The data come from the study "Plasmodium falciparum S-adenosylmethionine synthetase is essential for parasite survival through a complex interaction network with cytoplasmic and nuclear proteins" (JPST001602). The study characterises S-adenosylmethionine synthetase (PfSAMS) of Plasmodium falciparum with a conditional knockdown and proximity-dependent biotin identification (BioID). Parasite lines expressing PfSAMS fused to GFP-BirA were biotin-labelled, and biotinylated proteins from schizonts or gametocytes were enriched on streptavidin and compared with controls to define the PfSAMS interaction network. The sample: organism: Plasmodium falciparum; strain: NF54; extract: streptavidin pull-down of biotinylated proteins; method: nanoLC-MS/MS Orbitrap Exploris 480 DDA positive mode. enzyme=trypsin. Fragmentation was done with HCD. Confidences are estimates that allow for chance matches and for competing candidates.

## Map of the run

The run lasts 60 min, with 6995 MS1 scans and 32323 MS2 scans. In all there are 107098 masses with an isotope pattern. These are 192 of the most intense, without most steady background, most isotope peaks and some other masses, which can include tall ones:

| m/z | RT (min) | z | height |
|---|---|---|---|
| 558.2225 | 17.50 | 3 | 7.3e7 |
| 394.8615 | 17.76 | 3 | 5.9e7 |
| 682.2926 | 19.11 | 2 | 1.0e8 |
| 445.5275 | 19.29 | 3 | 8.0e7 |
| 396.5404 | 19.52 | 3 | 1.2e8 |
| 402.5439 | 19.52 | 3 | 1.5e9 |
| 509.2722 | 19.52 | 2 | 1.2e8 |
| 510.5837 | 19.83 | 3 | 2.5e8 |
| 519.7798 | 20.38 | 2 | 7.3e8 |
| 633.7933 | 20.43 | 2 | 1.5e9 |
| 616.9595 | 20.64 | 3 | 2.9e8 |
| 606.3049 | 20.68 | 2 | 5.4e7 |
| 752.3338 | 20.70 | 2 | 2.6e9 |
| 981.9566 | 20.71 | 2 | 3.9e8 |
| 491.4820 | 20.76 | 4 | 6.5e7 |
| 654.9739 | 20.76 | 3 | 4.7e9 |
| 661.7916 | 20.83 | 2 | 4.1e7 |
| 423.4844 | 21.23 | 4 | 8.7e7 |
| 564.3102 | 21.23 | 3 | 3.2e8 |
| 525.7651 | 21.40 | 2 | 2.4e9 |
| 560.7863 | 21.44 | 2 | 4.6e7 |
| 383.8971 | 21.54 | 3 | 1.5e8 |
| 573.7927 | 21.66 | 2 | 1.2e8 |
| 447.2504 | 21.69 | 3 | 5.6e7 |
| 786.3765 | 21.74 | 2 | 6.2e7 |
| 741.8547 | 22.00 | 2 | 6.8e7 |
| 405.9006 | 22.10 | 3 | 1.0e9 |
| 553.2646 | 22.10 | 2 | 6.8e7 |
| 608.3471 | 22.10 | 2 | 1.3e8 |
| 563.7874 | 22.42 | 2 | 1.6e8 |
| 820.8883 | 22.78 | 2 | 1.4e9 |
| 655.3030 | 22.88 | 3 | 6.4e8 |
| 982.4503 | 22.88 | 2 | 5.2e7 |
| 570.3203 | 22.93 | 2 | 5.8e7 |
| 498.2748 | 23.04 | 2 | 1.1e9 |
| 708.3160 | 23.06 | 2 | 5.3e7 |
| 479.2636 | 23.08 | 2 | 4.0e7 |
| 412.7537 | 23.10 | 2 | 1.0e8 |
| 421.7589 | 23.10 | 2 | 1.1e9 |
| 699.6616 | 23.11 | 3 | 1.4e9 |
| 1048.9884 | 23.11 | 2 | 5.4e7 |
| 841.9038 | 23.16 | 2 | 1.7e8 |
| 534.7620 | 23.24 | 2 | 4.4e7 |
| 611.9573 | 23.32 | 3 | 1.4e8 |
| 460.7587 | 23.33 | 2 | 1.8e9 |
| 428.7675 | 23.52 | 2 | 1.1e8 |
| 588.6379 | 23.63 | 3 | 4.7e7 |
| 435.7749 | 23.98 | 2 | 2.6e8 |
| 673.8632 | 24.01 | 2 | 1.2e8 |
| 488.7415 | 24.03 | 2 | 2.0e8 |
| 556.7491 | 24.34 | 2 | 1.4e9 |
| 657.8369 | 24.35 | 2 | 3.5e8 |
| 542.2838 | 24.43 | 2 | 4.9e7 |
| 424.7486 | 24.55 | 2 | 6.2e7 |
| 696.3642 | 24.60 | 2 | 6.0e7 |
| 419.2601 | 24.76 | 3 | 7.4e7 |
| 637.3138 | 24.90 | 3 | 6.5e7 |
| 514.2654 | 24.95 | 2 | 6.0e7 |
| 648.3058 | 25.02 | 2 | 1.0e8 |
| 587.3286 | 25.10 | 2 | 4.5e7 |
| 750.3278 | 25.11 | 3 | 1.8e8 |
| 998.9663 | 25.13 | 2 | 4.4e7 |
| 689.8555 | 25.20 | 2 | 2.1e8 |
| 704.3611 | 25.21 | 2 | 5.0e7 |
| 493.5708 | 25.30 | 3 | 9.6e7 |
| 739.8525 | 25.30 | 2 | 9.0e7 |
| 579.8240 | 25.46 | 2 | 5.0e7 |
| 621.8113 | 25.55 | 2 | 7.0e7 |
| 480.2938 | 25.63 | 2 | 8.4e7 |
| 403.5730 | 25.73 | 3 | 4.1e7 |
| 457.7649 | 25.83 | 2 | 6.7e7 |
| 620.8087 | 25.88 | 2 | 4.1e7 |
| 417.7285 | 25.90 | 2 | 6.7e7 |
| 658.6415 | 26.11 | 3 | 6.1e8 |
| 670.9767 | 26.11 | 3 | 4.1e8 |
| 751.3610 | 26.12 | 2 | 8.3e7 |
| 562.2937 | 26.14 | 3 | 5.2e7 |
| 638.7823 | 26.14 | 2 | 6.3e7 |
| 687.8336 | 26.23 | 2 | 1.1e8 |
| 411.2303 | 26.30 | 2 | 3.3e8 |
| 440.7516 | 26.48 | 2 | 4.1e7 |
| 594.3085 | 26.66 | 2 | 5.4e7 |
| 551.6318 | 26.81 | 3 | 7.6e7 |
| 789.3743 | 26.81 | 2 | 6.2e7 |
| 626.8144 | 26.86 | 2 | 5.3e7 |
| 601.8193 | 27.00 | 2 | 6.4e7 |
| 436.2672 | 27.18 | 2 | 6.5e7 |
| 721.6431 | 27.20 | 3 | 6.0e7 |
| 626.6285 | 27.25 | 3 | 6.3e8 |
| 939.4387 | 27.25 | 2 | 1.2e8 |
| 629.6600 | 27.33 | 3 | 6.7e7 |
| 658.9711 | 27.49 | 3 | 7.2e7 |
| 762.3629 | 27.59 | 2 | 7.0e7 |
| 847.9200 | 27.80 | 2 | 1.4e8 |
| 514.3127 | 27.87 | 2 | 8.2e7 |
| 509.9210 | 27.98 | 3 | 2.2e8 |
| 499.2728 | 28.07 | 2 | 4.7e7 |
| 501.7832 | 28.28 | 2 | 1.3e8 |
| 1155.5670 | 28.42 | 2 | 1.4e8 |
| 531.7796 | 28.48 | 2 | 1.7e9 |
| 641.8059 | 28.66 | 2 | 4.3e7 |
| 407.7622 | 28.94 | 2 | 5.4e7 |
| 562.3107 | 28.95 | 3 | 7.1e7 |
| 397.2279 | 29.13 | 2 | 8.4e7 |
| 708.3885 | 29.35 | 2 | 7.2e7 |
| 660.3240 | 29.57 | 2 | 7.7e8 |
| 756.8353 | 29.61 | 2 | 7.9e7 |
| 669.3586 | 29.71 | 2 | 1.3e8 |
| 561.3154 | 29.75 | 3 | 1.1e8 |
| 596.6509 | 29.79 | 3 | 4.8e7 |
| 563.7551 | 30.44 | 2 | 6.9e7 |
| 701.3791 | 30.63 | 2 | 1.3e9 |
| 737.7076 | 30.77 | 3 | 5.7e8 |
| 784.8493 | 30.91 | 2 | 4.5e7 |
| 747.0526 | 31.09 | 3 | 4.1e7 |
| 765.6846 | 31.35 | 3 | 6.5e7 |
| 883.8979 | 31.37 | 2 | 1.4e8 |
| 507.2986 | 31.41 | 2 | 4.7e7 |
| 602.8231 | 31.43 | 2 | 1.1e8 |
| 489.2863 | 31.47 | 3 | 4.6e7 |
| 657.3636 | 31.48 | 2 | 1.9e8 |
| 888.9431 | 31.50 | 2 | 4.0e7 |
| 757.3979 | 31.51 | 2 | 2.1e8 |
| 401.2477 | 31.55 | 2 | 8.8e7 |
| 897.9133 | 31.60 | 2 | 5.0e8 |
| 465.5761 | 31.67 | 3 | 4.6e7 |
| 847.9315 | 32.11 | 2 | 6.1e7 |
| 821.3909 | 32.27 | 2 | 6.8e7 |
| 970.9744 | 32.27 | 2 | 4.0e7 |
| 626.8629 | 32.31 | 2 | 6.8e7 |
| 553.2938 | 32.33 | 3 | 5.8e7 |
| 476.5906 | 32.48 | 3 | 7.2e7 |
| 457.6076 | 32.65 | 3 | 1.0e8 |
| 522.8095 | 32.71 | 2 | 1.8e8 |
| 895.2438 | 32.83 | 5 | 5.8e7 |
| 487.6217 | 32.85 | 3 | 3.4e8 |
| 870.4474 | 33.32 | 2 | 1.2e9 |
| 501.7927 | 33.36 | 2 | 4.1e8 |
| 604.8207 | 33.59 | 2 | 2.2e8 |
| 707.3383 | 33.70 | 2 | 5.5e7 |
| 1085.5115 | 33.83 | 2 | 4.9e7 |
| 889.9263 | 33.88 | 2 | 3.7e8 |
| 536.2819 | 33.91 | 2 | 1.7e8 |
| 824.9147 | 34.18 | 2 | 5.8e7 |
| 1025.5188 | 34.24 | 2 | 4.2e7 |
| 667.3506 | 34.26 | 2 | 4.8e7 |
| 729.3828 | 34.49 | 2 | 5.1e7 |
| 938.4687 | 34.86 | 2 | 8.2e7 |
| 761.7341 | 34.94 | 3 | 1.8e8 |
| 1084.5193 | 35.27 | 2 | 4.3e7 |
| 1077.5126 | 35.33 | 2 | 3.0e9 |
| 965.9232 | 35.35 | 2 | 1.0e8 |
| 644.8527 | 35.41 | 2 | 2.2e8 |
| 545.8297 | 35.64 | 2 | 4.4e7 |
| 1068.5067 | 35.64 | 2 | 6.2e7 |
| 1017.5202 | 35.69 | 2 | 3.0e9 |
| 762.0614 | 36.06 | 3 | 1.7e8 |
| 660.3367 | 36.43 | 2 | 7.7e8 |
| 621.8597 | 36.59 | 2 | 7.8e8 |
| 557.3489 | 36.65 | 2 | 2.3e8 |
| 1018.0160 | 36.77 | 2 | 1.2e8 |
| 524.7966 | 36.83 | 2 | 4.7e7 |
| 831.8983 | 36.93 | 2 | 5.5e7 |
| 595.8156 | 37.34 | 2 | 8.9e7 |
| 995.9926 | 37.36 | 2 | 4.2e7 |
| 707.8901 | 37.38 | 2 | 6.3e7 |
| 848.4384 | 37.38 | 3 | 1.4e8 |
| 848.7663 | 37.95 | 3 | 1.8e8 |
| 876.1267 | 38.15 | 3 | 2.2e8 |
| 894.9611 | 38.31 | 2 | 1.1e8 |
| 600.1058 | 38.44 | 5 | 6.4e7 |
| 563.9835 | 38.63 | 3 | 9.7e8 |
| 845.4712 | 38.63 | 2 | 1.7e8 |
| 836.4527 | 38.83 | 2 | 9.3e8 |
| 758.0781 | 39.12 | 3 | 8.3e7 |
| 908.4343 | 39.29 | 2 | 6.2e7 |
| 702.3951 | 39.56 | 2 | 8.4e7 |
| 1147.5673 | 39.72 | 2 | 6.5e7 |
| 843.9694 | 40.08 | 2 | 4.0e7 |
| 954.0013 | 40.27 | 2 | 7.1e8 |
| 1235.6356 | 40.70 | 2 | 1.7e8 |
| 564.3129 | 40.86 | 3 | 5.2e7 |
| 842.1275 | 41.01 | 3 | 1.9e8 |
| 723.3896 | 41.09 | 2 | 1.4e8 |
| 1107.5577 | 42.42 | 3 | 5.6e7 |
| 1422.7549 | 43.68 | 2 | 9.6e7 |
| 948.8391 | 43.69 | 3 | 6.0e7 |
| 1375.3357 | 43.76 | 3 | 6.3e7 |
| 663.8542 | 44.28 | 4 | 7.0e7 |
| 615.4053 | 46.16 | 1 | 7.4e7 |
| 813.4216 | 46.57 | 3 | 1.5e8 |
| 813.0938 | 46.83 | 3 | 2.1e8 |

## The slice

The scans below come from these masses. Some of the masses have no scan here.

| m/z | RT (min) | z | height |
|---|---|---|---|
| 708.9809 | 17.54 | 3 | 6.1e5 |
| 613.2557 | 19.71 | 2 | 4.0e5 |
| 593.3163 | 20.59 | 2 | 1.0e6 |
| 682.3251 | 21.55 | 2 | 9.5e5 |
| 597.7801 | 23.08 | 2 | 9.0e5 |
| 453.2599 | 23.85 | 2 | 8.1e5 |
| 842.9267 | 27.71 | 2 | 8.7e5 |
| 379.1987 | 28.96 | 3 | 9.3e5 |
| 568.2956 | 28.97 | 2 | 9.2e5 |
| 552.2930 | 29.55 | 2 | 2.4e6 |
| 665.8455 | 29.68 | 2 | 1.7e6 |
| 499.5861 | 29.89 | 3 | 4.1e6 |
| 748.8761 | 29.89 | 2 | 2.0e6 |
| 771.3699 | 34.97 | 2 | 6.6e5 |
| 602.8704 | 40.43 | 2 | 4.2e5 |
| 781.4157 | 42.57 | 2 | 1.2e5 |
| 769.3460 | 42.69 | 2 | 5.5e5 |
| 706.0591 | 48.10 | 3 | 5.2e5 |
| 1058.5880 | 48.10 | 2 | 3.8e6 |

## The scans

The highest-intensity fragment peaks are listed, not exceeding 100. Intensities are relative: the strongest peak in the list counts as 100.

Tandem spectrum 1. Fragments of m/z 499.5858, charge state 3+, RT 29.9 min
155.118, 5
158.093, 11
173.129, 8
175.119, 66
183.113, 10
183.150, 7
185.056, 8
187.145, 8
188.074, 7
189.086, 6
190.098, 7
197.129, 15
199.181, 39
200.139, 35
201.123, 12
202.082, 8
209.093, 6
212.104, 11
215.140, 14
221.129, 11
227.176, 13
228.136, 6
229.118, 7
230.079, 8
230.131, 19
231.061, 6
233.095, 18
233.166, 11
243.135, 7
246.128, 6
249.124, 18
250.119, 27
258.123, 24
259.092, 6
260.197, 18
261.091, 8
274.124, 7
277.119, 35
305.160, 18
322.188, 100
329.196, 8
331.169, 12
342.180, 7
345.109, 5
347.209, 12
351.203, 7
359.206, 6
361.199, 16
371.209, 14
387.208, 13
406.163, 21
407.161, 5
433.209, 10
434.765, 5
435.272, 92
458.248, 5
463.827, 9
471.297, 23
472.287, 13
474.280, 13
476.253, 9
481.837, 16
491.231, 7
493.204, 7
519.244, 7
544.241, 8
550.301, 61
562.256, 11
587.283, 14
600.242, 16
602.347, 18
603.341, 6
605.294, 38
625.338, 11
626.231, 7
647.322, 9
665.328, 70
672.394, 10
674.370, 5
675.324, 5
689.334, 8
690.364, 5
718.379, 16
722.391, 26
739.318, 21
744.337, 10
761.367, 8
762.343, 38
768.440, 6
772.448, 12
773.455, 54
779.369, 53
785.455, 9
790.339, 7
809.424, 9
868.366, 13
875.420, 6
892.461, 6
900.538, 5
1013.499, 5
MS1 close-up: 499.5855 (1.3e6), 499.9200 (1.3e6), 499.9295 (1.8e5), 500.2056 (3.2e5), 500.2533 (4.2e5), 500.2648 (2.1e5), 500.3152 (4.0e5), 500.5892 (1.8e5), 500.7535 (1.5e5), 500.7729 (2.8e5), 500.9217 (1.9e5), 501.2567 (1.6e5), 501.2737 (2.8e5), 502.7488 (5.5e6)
Peptide call: AKFEELNDDLFR
How sure: almost certain
Next best: nothing close
Ions assigned:
  322.188 y2
  435.272 y3
  665.328 y5
  175.119 y1
  550.301 y4
  779.369 y6
  605.294 b5
  762.343 y6-NH3
  277.119 int. FE
  200.139 b2
  406.163 int. FEE
  305.160 y2-NH3
  249.124 int. FE-CO
  718.379 b6
  587.283 b5-H2O
  215.140 int. EL-CO
  201.123 int. DL-CO
  347.209 b3
  158.093 y1-NH3
  433.209 y10(3+)
  183.113 b2-NH3
  476.253 b4
  647.322 y5-H2O
  202.082 int. ND-CO
  329.196 b3-H2O
  761.367 y6-H2O
  230.079 int. ND
  243.135 int. EL
  519.244 int. FEEL
  229.118 int. DL
  875.420 y7-NH3
  231.061 int. DD
  259.092 int. EE
  228.136 int. LN
  892.461 y7

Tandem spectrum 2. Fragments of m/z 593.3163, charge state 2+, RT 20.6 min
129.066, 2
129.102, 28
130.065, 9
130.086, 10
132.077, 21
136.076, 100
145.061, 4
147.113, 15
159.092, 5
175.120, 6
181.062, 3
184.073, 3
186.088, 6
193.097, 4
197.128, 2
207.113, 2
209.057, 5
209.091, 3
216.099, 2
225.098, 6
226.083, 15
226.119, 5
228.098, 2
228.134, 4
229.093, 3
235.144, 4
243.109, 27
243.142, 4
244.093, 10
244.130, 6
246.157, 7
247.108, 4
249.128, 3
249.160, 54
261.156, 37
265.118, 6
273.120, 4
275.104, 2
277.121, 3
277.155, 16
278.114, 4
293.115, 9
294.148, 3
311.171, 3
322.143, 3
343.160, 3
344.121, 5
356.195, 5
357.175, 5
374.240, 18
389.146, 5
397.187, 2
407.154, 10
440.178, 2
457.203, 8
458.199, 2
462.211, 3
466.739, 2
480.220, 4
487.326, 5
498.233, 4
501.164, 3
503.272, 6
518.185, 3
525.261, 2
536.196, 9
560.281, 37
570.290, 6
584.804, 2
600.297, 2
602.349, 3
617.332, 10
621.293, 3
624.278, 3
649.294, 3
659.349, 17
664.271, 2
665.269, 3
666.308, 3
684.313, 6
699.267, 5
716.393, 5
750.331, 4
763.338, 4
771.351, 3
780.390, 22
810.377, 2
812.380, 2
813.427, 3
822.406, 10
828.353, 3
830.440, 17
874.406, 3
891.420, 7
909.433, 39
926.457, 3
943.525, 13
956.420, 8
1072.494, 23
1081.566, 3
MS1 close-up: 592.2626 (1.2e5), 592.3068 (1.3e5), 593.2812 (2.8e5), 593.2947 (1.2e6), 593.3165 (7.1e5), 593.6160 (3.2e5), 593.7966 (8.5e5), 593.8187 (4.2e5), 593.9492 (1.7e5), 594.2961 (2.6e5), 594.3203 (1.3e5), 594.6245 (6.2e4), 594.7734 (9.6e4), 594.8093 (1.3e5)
Peptide call: NQINNDLINK
How sure: almost certain
Next best: nothing close
Ions assigned:
  261.156 y2
  129.102 y1-H2O
  243.109 b2
  374.240 y3
  830.440 y7
  147.113 y1
  226.083 b2-NH3
  943.525 y8
  130.086 y1-NH3
  457.203 int. INND
  244.130 y2-NH3
  225.098 b2-H2O
  487.326 y4
  716.393 y6
  344.121 int. NND
  356.195 b3
  343.160 int. NDL
  602.349 y5
  584.804 p-NH3(2+)
  812.380 b7

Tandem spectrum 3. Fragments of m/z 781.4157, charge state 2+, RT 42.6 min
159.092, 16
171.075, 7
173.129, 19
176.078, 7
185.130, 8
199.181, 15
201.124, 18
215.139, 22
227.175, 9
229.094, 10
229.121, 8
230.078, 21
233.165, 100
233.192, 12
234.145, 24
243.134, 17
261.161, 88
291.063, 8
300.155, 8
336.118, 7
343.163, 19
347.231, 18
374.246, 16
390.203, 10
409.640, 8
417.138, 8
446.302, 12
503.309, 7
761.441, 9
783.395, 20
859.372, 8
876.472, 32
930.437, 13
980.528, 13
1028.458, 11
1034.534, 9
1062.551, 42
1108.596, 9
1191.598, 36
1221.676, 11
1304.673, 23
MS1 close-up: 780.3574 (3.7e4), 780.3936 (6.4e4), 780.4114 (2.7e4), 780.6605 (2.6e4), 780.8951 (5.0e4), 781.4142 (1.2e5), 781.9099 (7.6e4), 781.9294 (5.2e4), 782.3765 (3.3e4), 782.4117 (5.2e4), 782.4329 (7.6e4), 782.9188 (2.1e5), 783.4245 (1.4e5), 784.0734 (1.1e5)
Peptide call: unidentified

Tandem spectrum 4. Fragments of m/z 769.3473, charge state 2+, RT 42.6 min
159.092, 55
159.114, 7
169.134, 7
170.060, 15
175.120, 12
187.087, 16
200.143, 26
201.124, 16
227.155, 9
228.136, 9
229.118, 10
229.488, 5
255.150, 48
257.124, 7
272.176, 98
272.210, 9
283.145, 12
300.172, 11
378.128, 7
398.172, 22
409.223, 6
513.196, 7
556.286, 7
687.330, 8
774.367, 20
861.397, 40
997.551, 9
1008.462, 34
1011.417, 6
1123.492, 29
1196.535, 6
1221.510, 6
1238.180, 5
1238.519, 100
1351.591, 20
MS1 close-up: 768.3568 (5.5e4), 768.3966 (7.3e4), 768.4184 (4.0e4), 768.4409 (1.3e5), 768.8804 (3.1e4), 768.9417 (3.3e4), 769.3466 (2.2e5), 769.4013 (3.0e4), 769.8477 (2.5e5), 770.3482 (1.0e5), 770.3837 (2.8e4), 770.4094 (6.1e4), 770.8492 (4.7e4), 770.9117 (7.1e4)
Peptide call: WIDDFSSMFFSR
How sure: almost certain
Next best: nothing close
Ions assigned:
  1238.519 y10
  272.176 a2
  159.092 immonium W
  861.397 y7
  1008.462 y8
  1123.492 y9
  1351.591 y11
  774.367 y6
  201.124 int. ID-CO
  175.120 y1
  300.172 b2
  229.118 int. ID
  687.330 y5
  556.286 y4
  409.223 y3

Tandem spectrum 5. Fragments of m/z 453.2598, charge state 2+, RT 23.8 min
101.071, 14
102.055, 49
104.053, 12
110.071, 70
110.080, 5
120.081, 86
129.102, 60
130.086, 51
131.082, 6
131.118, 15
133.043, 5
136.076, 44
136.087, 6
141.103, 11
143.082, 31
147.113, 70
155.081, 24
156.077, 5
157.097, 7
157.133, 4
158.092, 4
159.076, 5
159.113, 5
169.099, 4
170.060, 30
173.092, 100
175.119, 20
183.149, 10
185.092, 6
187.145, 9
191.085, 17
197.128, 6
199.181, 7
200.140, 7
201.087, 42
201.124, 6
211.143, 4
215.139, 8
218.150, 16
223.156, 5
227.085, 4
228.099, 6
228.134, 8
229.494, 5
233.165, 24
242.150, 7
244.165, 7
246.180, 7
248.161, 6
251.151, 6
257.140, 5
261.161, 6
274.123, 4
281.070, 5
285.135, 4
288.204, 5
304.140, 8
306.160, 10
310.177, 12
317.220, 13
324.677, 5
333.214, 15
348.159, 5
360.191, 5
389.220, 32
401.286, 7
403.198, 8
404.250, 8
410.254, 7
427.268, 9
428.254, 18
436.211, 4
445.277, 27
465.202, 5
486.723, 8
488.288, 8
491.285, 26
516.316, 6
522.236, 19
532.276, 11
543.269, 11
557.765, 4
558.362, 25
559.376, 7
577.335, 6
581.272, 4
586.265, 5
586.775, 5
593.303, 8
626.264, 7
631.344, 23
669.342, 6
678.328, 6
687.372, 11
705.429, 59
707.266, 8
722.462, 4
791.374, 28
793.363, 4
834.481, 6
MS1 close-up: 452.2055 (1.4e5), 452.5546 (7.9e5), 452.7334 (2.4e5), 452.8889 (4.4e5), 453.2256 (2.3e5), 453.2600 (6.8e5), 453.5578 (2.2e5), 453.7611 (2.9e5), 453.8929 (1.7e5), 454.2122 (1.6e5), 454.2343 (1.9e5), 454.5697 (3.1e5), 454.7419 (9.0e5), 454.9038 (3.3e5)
Peptide call: AEFIQVAK
How sure: almost certain
Next best: nothing close
Ions assigned:
  173.092 a2
  120.081 immonium F
  147.113 y1
  129.102 y1-H2O
  705.429 y6
  130.086 y1-NH3
  102.055 immonium E
  201.087 b2
  389.220 int. FIQ
  445.277 y4
  558.362 y5
  428.254 y4-NH3
  218.150 y2
  101.071 immonium Q
  317.220 y3
  427.268 y4-H2O
  488.288 int. FIQV
  200.140 y2-H2O
  201.124 y2-NH3
  834.481 y7
  348.159 b3

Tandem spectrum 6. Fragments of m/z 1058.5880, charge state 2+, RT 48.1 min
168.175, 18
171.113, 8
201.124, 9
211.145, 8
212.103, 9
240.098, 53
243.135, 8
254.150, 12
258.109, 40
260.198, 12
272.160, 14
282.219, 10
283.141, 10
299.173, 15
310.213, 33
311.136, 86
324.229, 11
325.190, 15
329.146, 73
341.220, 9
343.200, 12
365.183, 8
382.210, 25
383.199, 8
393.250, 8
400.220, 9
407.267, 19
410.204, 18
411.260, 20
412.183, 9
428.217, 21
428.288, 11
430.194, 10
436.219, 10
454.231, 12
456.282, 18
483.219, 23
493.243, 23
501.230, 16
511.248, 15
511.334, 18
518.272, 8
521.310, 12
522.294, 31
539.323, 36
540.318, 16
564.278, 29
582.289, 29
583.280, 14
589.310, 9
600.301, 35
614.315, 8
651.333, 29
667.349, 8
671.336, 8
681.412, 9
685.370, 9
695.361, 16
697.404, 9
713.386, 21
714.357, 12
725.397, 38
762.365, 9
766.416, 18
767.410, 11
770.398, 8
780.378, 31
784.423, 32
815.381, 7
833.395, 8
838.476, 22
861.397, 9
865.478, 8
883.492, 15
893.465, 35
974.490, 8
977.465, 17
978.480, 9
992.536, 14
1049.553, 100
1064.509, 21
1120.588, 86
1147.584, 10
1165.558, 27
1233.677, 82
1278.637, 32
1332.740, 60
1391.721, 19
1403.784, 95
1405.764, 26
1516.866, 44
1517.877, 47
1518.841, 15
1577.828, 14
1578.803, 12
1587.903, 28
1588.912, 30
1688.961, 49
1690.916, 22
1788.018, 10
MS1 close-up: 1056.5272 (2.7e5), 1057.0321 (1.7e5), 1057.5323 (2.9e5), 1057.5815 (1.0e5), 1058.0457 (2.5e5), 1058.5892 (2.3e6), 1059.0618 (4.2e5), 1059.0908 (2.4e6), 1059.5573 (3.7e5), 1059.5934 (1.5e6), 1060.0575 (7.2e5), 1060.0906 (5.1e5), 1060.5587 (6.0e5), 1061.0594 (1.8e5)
Peptide call: EQAVTAIAVIAGVIEEDFLK
How sure: almost certain
Next best: nothing close
Ions assigned:
  1049.553 y9
  1403.784 y13
  311.136 b3-H2O
  1120.588 y10
  1233.677 y11
  329.146 b3
  1332.740 y12
  240.098 b2-H2O
  1688.961 y16
  1517.877 y14 M+1
  1516.866 y14
  258.109 b2
  600.301 b6
  893.465 y7
  784.423 b8
  522.294 y4
  780.378 y6
  1588.912 y15 M+1
  651.333 y5
  582.289 b6-H2O
  1587.903 y15
  713.386 b7
  428.217 b4
  407.267 y3
  410.204 b4-H2O
  766.416 b8-H2O
  511.248 b5-H2O
  883.492 b9
  299.173 int. QAV
  272.160 int. AVT
  992.536 y8
  583.280 b6-NH3
  254.150 int. AVT-H2O
  260.198 y2
  343.200 int. AVTA
  1788.018 y17
  201.124 int. VT
  400.220 a4
  341.220 int. VIAG
  762.365 y6-H2O
  243.135 int. IE
  865.478 b9-H2O
  171.113 int. AV

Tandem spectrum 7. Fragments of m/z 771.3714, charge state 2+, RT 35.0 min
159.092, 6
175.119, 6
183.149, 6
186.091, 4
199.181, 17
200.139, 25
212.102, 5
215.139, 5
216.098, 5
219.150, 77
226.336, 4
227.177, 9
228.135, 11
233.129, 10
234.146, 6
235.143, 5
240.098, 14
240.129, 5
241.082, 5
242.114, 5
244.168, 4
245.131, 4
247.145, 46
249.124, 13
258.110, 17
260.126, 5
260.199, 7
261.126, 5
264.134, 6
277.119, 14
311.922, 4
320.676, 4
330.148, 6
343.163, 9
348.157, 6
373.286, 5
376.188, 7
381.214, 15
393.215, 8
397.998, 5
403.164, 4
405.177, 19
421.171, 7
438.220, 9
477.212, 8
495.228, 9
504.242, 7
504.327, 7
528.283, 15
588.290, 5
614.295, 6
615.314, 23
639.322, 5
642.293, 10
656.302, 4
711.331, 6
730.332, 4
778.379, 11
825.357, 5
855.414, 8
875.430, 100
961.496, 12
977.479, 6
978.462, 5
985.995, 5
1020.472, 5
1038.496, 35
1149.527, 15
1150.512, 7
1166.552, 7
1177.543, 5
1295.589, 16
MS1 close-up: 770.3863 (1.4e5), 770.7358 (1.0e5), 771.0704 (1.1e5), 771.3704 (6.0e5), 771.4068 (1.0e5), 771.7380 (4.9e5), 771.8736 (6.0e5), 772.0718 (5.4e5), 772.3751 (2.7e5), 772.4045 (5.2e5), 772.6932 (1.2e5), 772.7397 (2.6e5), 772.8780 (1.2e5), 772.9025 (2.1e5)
Peptide call: VFEQYPYSFFSK
How sure: almost certain
Next best: nothing close
Ions assigned:
  875.430 y7
  219.150 a2
  247.145 b2
  1038.496 y8
  615.314 y5
  405.177 int. FEQ
  258.110 int. EQ
  1295.589 y10
  1149.527 y9-NH3
  381.214 y3
  528.283 y4
  240.098 int. EQ-H2O
  277.119 int. FE
  249.124 int. FE-CO
  778.379 y6
  233.129 int. YP-CO
  642.293 int. PYSFF
  438.220 y7(2+)
  495.228 int. PYSF
  1166.552 y9
  376.188 b3
  504.242 b4
  421.171 int. EQY
  234.146 y2
  348.157 int. PYS
  330.148 int. PYS-H2O
  261.126 int. YP
  403.164 int. EQY-H2O

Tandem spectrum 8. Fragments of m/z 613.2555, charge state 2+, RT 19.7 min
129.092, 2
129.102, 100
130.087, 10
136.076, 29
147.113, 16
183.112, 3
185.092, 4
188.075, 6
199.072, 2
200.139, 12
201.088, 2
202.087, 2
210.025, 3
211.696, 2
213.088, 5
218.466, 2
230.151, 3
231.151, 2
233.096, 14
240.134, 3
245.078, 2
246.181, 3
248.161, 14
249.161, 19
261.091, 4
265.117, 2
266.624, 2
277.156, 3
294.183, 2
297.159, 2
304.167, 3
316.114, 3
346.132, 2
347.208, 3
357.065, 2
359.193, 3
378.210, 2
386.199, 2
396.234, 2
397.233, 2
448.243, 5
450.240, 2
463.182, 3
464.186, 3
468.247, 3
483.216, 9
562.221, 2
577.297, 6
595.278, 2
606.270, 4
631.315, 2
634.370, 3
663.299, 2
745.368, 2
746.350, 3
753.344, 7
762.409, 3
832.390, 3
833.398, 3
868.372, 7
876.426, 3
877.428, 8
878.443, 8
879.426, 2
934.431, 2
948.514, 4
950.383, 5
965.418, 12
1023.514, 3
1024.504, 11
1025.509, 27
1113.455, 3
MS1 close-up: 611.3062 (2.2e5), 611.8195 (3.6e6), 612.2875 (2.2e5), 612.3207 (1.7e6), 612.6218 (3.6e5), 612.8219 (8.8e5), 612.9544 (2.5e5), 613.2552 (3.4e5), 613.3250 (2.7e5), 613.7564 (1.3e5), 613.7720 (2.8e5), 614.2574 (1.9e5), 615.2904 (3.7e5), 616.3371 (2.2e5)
Peptide call: MEPDFSDEQK
How sure: almost certain
Next best: nothing close
Ions assigned:
  129.102 y1-H2O
  147.113 y1
  233.096 a2
  965.418 y8
  130.087 y1-NH3
  483.216 y8(2+)
  868.372 y7
  753.344 y6
  261.091 b2
  606.270 y5
  386.199 y3-H2O

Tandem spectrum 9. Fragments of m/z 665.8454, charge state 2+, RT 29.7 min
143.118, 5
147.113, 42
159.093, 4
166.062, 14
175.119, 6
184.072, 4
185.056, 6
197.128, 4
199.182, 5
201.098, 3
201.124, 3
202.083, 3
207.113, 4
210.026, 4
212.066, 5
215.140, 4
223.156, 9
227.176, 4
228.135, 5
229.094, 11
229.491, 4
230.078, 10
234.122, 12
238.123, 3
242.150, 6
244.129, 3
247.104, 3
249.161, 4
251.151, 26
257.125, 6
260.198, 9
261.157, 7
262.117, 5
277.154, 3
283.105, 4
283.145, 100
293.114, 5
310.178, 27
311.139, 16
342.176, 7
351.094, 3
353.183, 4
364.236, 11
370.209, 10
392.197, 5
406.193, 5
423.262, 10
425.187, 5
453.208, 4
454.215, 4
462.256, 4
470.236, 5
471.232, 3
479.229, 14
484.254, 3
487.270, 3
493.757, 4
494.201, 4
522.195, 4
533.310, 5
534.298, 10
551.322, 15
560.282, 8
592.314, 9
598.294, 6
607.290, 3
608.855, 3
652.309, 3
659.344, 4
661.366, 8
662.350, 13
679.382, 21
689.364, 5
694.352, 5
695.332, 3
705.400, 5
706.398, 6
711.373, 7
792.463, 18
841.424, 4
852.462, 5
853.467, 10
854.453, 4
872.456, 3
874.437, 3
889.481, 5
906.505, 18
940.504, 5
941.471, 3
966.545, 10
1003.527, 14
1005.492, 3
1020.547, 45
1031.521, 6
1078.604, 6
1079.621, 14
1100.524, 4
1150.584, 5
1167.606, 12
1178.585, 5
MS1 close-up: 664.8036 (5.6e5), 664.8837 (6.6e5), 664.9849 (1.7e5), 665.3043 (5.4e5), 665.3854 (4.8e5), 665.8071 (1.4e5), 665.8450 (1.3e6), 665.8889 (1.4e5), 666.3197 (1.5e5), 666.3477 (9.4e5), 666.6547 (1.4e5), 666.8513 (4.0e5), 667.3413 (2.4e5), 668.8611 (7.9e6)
Peptide call: YFNNLQQLYK
How sure: almost certain
Next best: nothing close
Ions assigned:
  283.145 a2
  1020.547 y8
  147.113 y1
  310.178 y2
  679.382 y5
  792.463 y6
  906.505 y7
  311.139 b2
  551.322 y4
  1003.527 y8-NH3
  662.350 y5-NH3
  234.122 int. FN-CO
  1167.606 y9
  229.094 int. NN
  423.262 y3
  534.298 y4-NH3
  370.209 int. LQQ
  342.176 int. NNL
  257.125 int. QQ
  242.150 int. LQ
  533.310 y4-H2O
  228.135 int. NL
  889.481 y7-NH3
  1150.584 y9-NH3
  425.187 b3
  262.117 int. FN
  470.236 int. NNLQ
  522.195 b4-NH3
  249.161 int. LY-CO
  652.309 b5
  277.154 int. LY
  484.254 int. NLQQ
  201.098 int. NN-CO

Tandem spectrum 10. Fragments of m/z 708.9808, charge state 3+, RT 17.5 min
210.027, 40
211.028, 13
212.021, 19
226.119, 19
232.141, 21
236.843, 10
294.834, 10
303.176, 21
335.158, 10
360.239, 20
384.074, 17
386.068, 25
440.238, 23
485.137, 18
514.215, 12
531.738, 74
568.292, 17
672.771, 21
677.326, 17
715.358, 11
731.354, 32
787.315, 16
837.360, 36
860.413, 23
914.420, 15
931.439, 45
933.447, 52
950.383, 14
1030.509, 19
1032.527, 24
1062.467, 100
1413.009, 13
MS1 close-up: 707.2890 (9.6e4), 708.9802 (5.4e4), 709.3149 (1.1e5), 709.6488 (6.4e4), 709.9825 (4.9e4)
Peptide call: TPQSNSDGYIPQC[+57.0215]SDDKGR
How sure: highly likely
Next best: nothing close
Ions assigned:
  1062.467 y9
  531.738 y9(2+)
  837.360 y7
  232.141 y2
  360.239 y3
  677.326 y6
  787.315 b8
  950.383 b9

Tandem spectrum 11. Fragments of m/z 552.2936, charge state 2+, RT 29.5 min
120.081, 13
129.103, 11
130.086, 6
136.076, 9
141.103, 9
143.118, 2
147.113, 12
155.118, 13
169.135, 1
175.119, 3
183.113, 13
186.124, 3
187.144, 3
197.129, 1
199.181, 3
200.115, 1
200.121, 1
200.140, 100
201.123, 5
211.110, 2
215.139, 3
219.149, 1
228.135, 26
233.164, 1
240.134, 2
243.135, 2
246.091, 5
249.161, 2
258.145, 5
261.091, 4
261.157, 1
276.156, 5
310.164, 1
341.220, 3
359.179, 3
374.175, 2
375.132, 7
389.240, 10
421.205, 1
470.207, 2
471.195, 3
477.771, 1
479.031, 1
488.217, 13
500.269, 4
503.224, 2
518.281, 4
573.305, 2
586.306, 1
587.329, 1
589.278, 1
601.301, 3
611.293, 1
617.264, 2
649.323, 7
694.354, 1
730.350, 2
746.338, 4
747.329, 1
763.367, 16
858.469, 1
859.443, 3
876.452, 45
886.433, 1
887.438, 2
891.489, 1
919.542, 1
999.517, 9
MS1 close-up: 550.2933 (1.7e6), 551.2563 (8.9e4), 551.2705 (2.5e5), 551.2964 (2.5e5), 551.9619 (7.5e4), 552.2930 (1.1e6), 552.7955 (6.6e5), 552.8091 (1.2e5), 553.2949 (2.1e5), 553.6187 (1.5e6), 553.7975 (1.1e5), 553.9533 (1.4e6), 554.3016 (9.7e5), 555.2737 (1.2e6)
Peptide call: NILNMEIEK
How sure: almost certain
Next best: nothing close
Ions assigned:
  200.140 a2
  876.452 y7
  228.135 b2
  763.367 y6
  488.217 int. LNME
  147.113 y1
  129.103 y1-H2O
  389.240 y3
  375.132 int. NME
  649.323 y5
  130.086 y1-NH3
  258.145 y2-H2O
  246.091 int. NM
  276.156 y2
  518.281 y4
  500.269 y4-H2O
  261.091 int. ME
  746.338 y6-NH3
  341.220 b3
  215.139 int. EI-CO
  243.135 int. EI
  374.175 int. MEI
  211.110 b2-NH3
  586.306 b5

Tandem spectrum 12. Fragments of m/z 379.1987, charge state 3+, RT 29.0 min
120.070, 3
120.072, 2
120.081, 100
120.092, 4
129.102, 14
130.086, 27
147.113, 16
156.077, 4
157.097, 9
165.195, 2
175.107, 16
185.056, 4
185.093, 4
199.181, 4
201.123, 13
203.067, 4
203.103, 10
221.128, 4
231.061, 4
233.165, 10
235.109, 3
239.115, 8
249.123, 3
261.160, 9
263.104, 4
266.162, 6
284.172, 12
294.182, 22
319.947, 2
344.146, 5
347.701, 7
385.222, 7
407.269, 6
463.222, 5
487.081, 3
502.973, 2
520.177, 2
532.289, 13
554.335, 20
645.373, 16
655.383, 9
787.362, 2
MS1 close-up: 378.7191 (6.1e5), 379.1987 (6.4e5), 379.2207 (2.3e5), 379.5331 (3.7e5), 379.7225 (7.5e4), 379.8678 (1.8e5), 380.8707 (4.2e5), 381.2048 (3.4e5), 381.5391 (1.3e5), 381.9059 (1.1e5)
Peptide call: FDDILFTHK
How sure: almost certain
Next best: nothing close
Ions assigned:
  120.081 immonium F
  130.086 y1-NH3
  147.113 y1
  645.373 y5
  129.102 y1-H2O
  532.289 y4
  284.172 y2
  233.165 int. LF-CO
  261.160 int. LF
  239.115 int. TH
  385.222 y3
  266.162 y2-H2O
  344.146 int. DDI
  203.067 int. DD-CO
  263.104 b2
  221.128 int. FT-CO
  231.061 int. DD
  235.109 a2
  249.123 int. FT

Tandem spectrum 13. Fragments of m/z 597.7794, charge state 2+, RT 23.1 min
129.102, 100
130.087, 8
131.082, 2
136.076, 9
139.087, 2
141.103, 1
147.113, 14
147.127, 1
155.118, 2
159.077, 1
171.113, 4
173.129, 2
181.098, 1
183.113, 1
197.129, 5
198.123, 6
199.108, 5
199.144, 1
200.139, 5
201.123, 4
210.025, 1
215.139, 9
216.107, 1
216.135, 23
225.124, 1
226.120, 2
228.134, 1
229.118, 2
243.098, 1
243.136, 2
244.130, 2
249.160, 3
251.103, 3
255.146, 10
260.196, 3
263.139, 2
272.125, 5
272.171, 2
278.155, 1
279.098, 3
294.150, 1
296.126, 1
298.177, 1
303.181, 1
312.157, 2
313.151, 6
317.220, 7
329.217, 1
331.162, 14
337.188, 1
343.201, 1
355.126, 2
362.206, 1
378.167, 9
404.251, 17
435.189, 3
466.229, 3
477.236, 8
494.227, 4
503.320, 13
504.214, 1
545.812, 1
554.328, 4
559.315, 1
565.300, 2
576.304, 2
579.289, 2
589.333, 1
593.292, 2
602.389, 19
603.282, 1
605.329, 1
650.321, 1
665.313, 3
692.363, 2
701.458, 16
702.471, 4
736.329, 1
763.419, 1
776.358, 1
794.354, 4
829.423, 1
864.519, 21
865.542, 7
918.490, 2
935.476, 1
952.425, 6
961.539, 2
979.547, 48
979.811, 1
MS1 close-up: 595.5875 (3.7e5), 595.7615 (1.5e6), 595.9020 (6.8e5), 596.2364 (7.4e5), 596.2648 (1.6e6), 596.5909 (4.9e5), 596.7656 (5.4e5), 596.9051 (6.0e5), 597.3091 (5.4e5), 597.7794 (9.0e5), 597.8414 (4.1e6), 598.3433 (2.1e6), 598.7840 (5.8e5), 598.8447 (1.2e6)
Peptide call: ELSAENC[+57.0215]LMK
How sure: more likely than not
Next best: nothing close
Ions assigned:
  129.102 y1-H2O
  147.113 y1
  215.139 a2
  130.087 y1-NH3
  952.425 y8
  794.354 y6
  665.313 y5
  312.157 b3-H2O
  243.136 b2
  225.124 b2-H2O
  278.155 y2
Further peaks fit a co-eluting peptide: SKDYVVVSGLK, charge 2, m/z 597.84; its peaks: b2 216.135, y2 260.196, y3 317.220, b3 331.162, y4 404.251, b4 494.227, y5 503.320, b5 593.292, y6 602.389, b6 692.363, y7 701.458, y8 864.519, y9 979.547

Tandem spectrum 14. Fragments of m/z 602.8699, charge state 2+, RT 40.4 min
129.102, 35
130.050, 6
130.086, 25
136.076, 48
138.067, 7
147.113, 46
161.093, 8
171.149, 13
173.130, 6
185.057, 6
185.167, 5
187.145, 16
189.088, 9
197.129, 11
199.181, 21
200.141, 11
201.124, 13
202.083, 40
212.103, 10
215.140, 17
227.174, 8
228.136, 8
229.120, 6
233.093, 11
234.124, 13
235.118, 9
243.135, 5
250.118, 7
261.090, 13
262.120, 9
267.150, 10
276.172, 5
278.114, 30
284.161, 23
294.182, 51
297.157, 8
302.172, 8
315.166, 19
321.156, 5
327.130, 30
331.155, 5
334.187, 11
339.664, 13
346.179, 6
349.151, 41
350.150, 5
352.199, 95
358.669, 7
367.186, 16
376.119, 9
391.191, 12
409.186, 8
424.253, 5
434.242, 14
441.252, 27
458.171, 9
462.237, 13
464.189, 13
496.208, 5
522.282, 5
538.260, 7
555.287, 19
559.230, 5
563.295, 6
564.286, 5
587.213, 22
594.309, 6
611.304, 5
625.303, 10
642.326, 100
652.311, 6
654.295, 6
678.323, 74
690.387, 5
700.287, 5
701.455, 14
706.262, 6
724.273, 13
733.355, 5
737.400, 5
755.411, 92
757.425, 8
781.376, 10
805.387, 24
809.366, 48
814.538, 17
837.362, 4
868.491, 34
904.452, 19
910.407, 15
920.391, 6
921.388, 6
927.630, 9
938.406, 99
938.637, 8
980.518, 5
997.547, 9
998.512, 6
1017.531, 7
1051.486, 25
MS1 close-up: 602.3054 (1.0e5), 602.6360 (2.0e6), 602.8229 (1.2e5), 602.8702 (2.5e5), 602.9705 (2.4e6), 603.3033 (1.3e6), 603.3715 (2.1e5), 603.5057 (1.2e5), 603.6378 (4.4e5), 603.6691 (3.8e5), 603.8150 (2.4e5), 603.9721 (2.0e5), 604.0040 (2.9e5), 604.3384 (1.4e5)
Peptide call: YNILNITLLK
How sure: highly likely
Next best: nothing close
Ions assigned:
  136.076 immonium Y
  147.113 y1
  129.102 y1-H2O
  278.114 b2
  130.086 y1-NH3
  814.538 y7
  701.455 y6
  261.090 b2-NH3
  391.191 b3
  927.630 y8
  250.118 a2
Further peaks fit a co-eluting peptide: TLHPNDMEILSNFFK, charge 3, m/z 602.64; its peaks: b2 215.140, y2 294.182, b3 352.199, y3 441.252, b5 563.295, y5 642.326, b6 678.323, y6 755.411, b7 809.366, y7 868.491, b8 938.406, b9 1051.486

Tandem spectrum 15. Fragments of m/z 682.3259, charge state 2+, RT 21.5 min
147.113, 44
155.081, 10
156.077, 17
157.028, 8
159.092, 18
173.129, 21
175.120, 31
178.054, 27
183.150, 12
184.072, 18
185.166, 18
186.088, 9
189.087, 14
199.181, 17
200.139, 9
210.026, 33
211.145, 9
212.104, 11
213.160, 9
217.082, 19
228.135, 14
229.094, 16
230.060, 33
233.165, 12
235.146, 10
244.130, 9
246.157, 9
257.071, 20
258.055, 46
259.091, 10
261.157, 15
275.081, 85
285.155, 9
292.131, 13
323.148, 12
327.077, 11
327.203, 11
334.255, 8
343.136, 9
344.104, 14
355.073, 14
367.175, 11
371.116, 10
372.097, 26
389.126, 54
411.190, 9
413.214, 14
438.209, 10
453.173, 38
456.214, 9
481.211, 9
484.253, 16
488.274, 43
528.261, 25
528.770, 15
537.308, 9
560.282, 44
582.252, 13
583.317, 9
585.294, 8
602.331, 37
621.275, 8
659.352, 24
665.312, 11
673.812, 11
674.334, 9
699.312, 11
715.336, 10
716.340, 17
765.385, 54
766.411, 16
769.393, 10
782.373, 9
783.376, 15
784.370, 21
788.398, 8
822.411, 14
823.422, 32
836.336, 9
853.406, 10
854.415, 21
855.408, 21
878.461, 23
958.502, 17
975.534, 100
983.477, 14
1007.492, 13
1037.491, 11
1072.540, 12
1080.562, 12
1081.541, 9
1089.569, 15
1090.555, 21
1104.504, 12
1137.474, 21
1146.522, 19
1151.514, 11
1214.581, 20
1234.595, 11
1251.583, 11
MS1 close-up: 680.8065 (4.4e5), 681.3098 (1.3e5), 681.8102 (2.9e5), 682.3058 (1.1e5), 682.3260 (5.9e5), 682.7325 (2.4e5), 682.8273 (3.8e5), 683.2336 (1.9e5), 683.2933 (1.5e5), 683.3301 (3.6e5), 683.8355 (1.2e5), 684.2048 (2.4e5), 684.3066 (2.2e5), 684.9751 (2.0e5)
Peptide call: C[+57.0215]NNPLYNNNIK
How sure: almost certain
Next best: nothing close
Ions assigned:
  975.534 y8
  275.081 b2
  389.126 b3
  765.385 y6
  258.055 b2-NH3
  147.113 y1
  488.274 y4
  602.331 y5
  372.097 b3-NH3
  878.461 y7
  257.071 b2-H2O
  958.502 y8-NH3
  716.340 int. PLYNNN
  1089.569 y9
  1072.540 y9-NH3
  673.812 p-NH3(2+)
  371.116 b3-H2O
  343.136 int. NNN
  585.294 y5-NH3

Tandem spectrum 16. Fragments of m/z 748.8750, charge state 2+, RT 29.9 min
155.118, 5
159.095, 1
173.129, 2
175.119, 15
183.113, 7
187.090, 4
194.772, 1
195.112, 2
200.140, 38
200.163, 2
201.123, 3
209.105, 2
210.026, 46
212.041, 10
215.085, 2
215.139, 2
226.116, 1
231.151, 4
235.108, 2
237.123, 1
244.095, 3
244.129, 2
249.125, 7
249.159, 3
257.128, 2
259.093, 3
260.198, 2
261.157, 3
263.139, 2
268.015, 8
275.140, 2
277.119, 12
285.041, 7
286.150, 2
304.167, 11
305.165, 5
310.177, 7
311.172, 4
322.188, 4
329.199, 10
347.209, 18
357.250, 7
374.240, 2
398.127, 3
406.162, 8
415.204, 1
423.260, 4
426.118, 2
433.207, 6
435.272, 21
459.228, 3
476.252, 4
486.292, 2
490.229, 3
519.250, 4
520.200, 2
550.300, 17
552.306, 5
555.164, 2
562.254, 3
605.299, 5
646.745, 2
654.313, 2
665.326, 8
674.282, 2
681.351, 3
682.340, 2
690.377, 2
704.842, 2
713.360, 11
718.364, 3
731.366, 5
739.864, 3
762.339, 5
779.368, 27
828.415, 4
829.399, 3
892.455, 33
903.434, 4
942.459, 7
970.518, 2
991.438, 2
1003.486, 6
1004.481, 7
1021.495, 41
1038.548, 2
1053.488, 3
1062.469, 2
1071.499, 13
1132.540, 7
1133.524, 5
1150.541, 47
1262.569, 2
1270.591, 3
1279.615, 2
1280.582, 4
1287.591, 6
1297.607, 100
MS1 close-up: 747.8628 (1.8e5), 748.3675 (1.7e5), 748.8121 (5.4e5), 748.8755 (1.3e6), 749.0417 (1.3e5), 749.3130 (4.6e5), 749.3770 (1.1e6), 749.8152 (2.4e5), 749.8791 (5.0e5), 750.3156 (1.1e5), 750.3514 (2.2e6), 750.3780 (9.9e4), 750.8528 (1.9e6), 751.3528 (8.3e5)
Same neutral mass as scan 1, in a different charge state and at about the same time. Shared peaks include scan 1's b5, y1, y2, y3, y4, y5, y6 and y7.
Peptide call: AKFEELNDDLFR
How sure: almost certain
Next best: nothing close
Ions assigned:
  1297.607 y10
  1150.541 y9
  1021.495 y8
  200.140 b2
  892.455 y7
  779.368 y6
  435.272 y3
  347.209 b3
  550.300 y4
  175.119 y1
  277.119 int. FE
  713.360 y11(2+)
  329.199 b3-H2O
  406.162 int. FEE
  665.326 y5
  249.125 int. FE-CO
  1004.481 y8-H2O M+1
  1132.540 y9-H2O
  183.113 b2-NH3
  1003.486 y8-H2O
  762.339 y6-NH3
  1133.524 y9-NH3
  605.299 b5
  305.165 y2-NH3
  476.252 b4
  1280.582 y10-NH3
  322.188 y2
  739.864 p-H2O(2+)
  459.228 b4-NH3
  259.093 int. EE
  704.842 y11-NH3(2+)
  1062.469 b9

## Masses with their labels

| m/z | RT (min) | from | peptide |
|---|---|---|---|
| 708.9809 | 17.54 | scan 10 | TPQSNSDGYIPQC[+57.0215]SDDKGR |
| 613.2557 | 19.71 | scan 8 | MEPDFSDEQK |
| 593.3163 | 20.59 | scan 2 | NQINNDLINK |
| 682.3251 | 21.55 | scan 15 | C[+57.0215]NNPLYNNNIK |
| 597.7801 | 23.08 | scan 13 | ELSAENC[+57.0215]LMK (uncertain) |
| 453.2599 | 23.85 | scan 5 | AEFIQVAK |
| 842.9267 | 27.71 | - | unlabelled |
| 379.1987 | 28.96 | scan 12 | FDDILFTHK |
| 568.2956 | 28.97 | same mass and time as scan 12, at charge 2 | FDDILFTHK |
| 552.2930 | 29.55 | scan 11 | NILNMEIEK |
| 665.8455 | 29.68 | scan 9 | YFNNLQQLYK |
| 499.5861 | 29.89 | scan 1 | AKFEELNDDLFR |
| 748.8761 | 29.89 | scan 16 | AKFEELNDDLFR |
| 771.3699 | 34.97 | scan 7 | VFEQYPYSFFSK |
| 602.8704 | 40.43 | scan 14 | YNILNITLLK |
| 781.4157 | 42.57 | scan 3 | unlabelled |
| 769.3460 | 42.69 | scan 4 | WIDDFSSMFFSR |
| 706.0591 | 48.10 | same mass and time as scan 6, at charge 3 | EQAVTAIAVIAGVIEEDFLK |
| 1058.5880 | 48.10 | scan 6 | EQAVTAIAVIAGVIEEDFLK |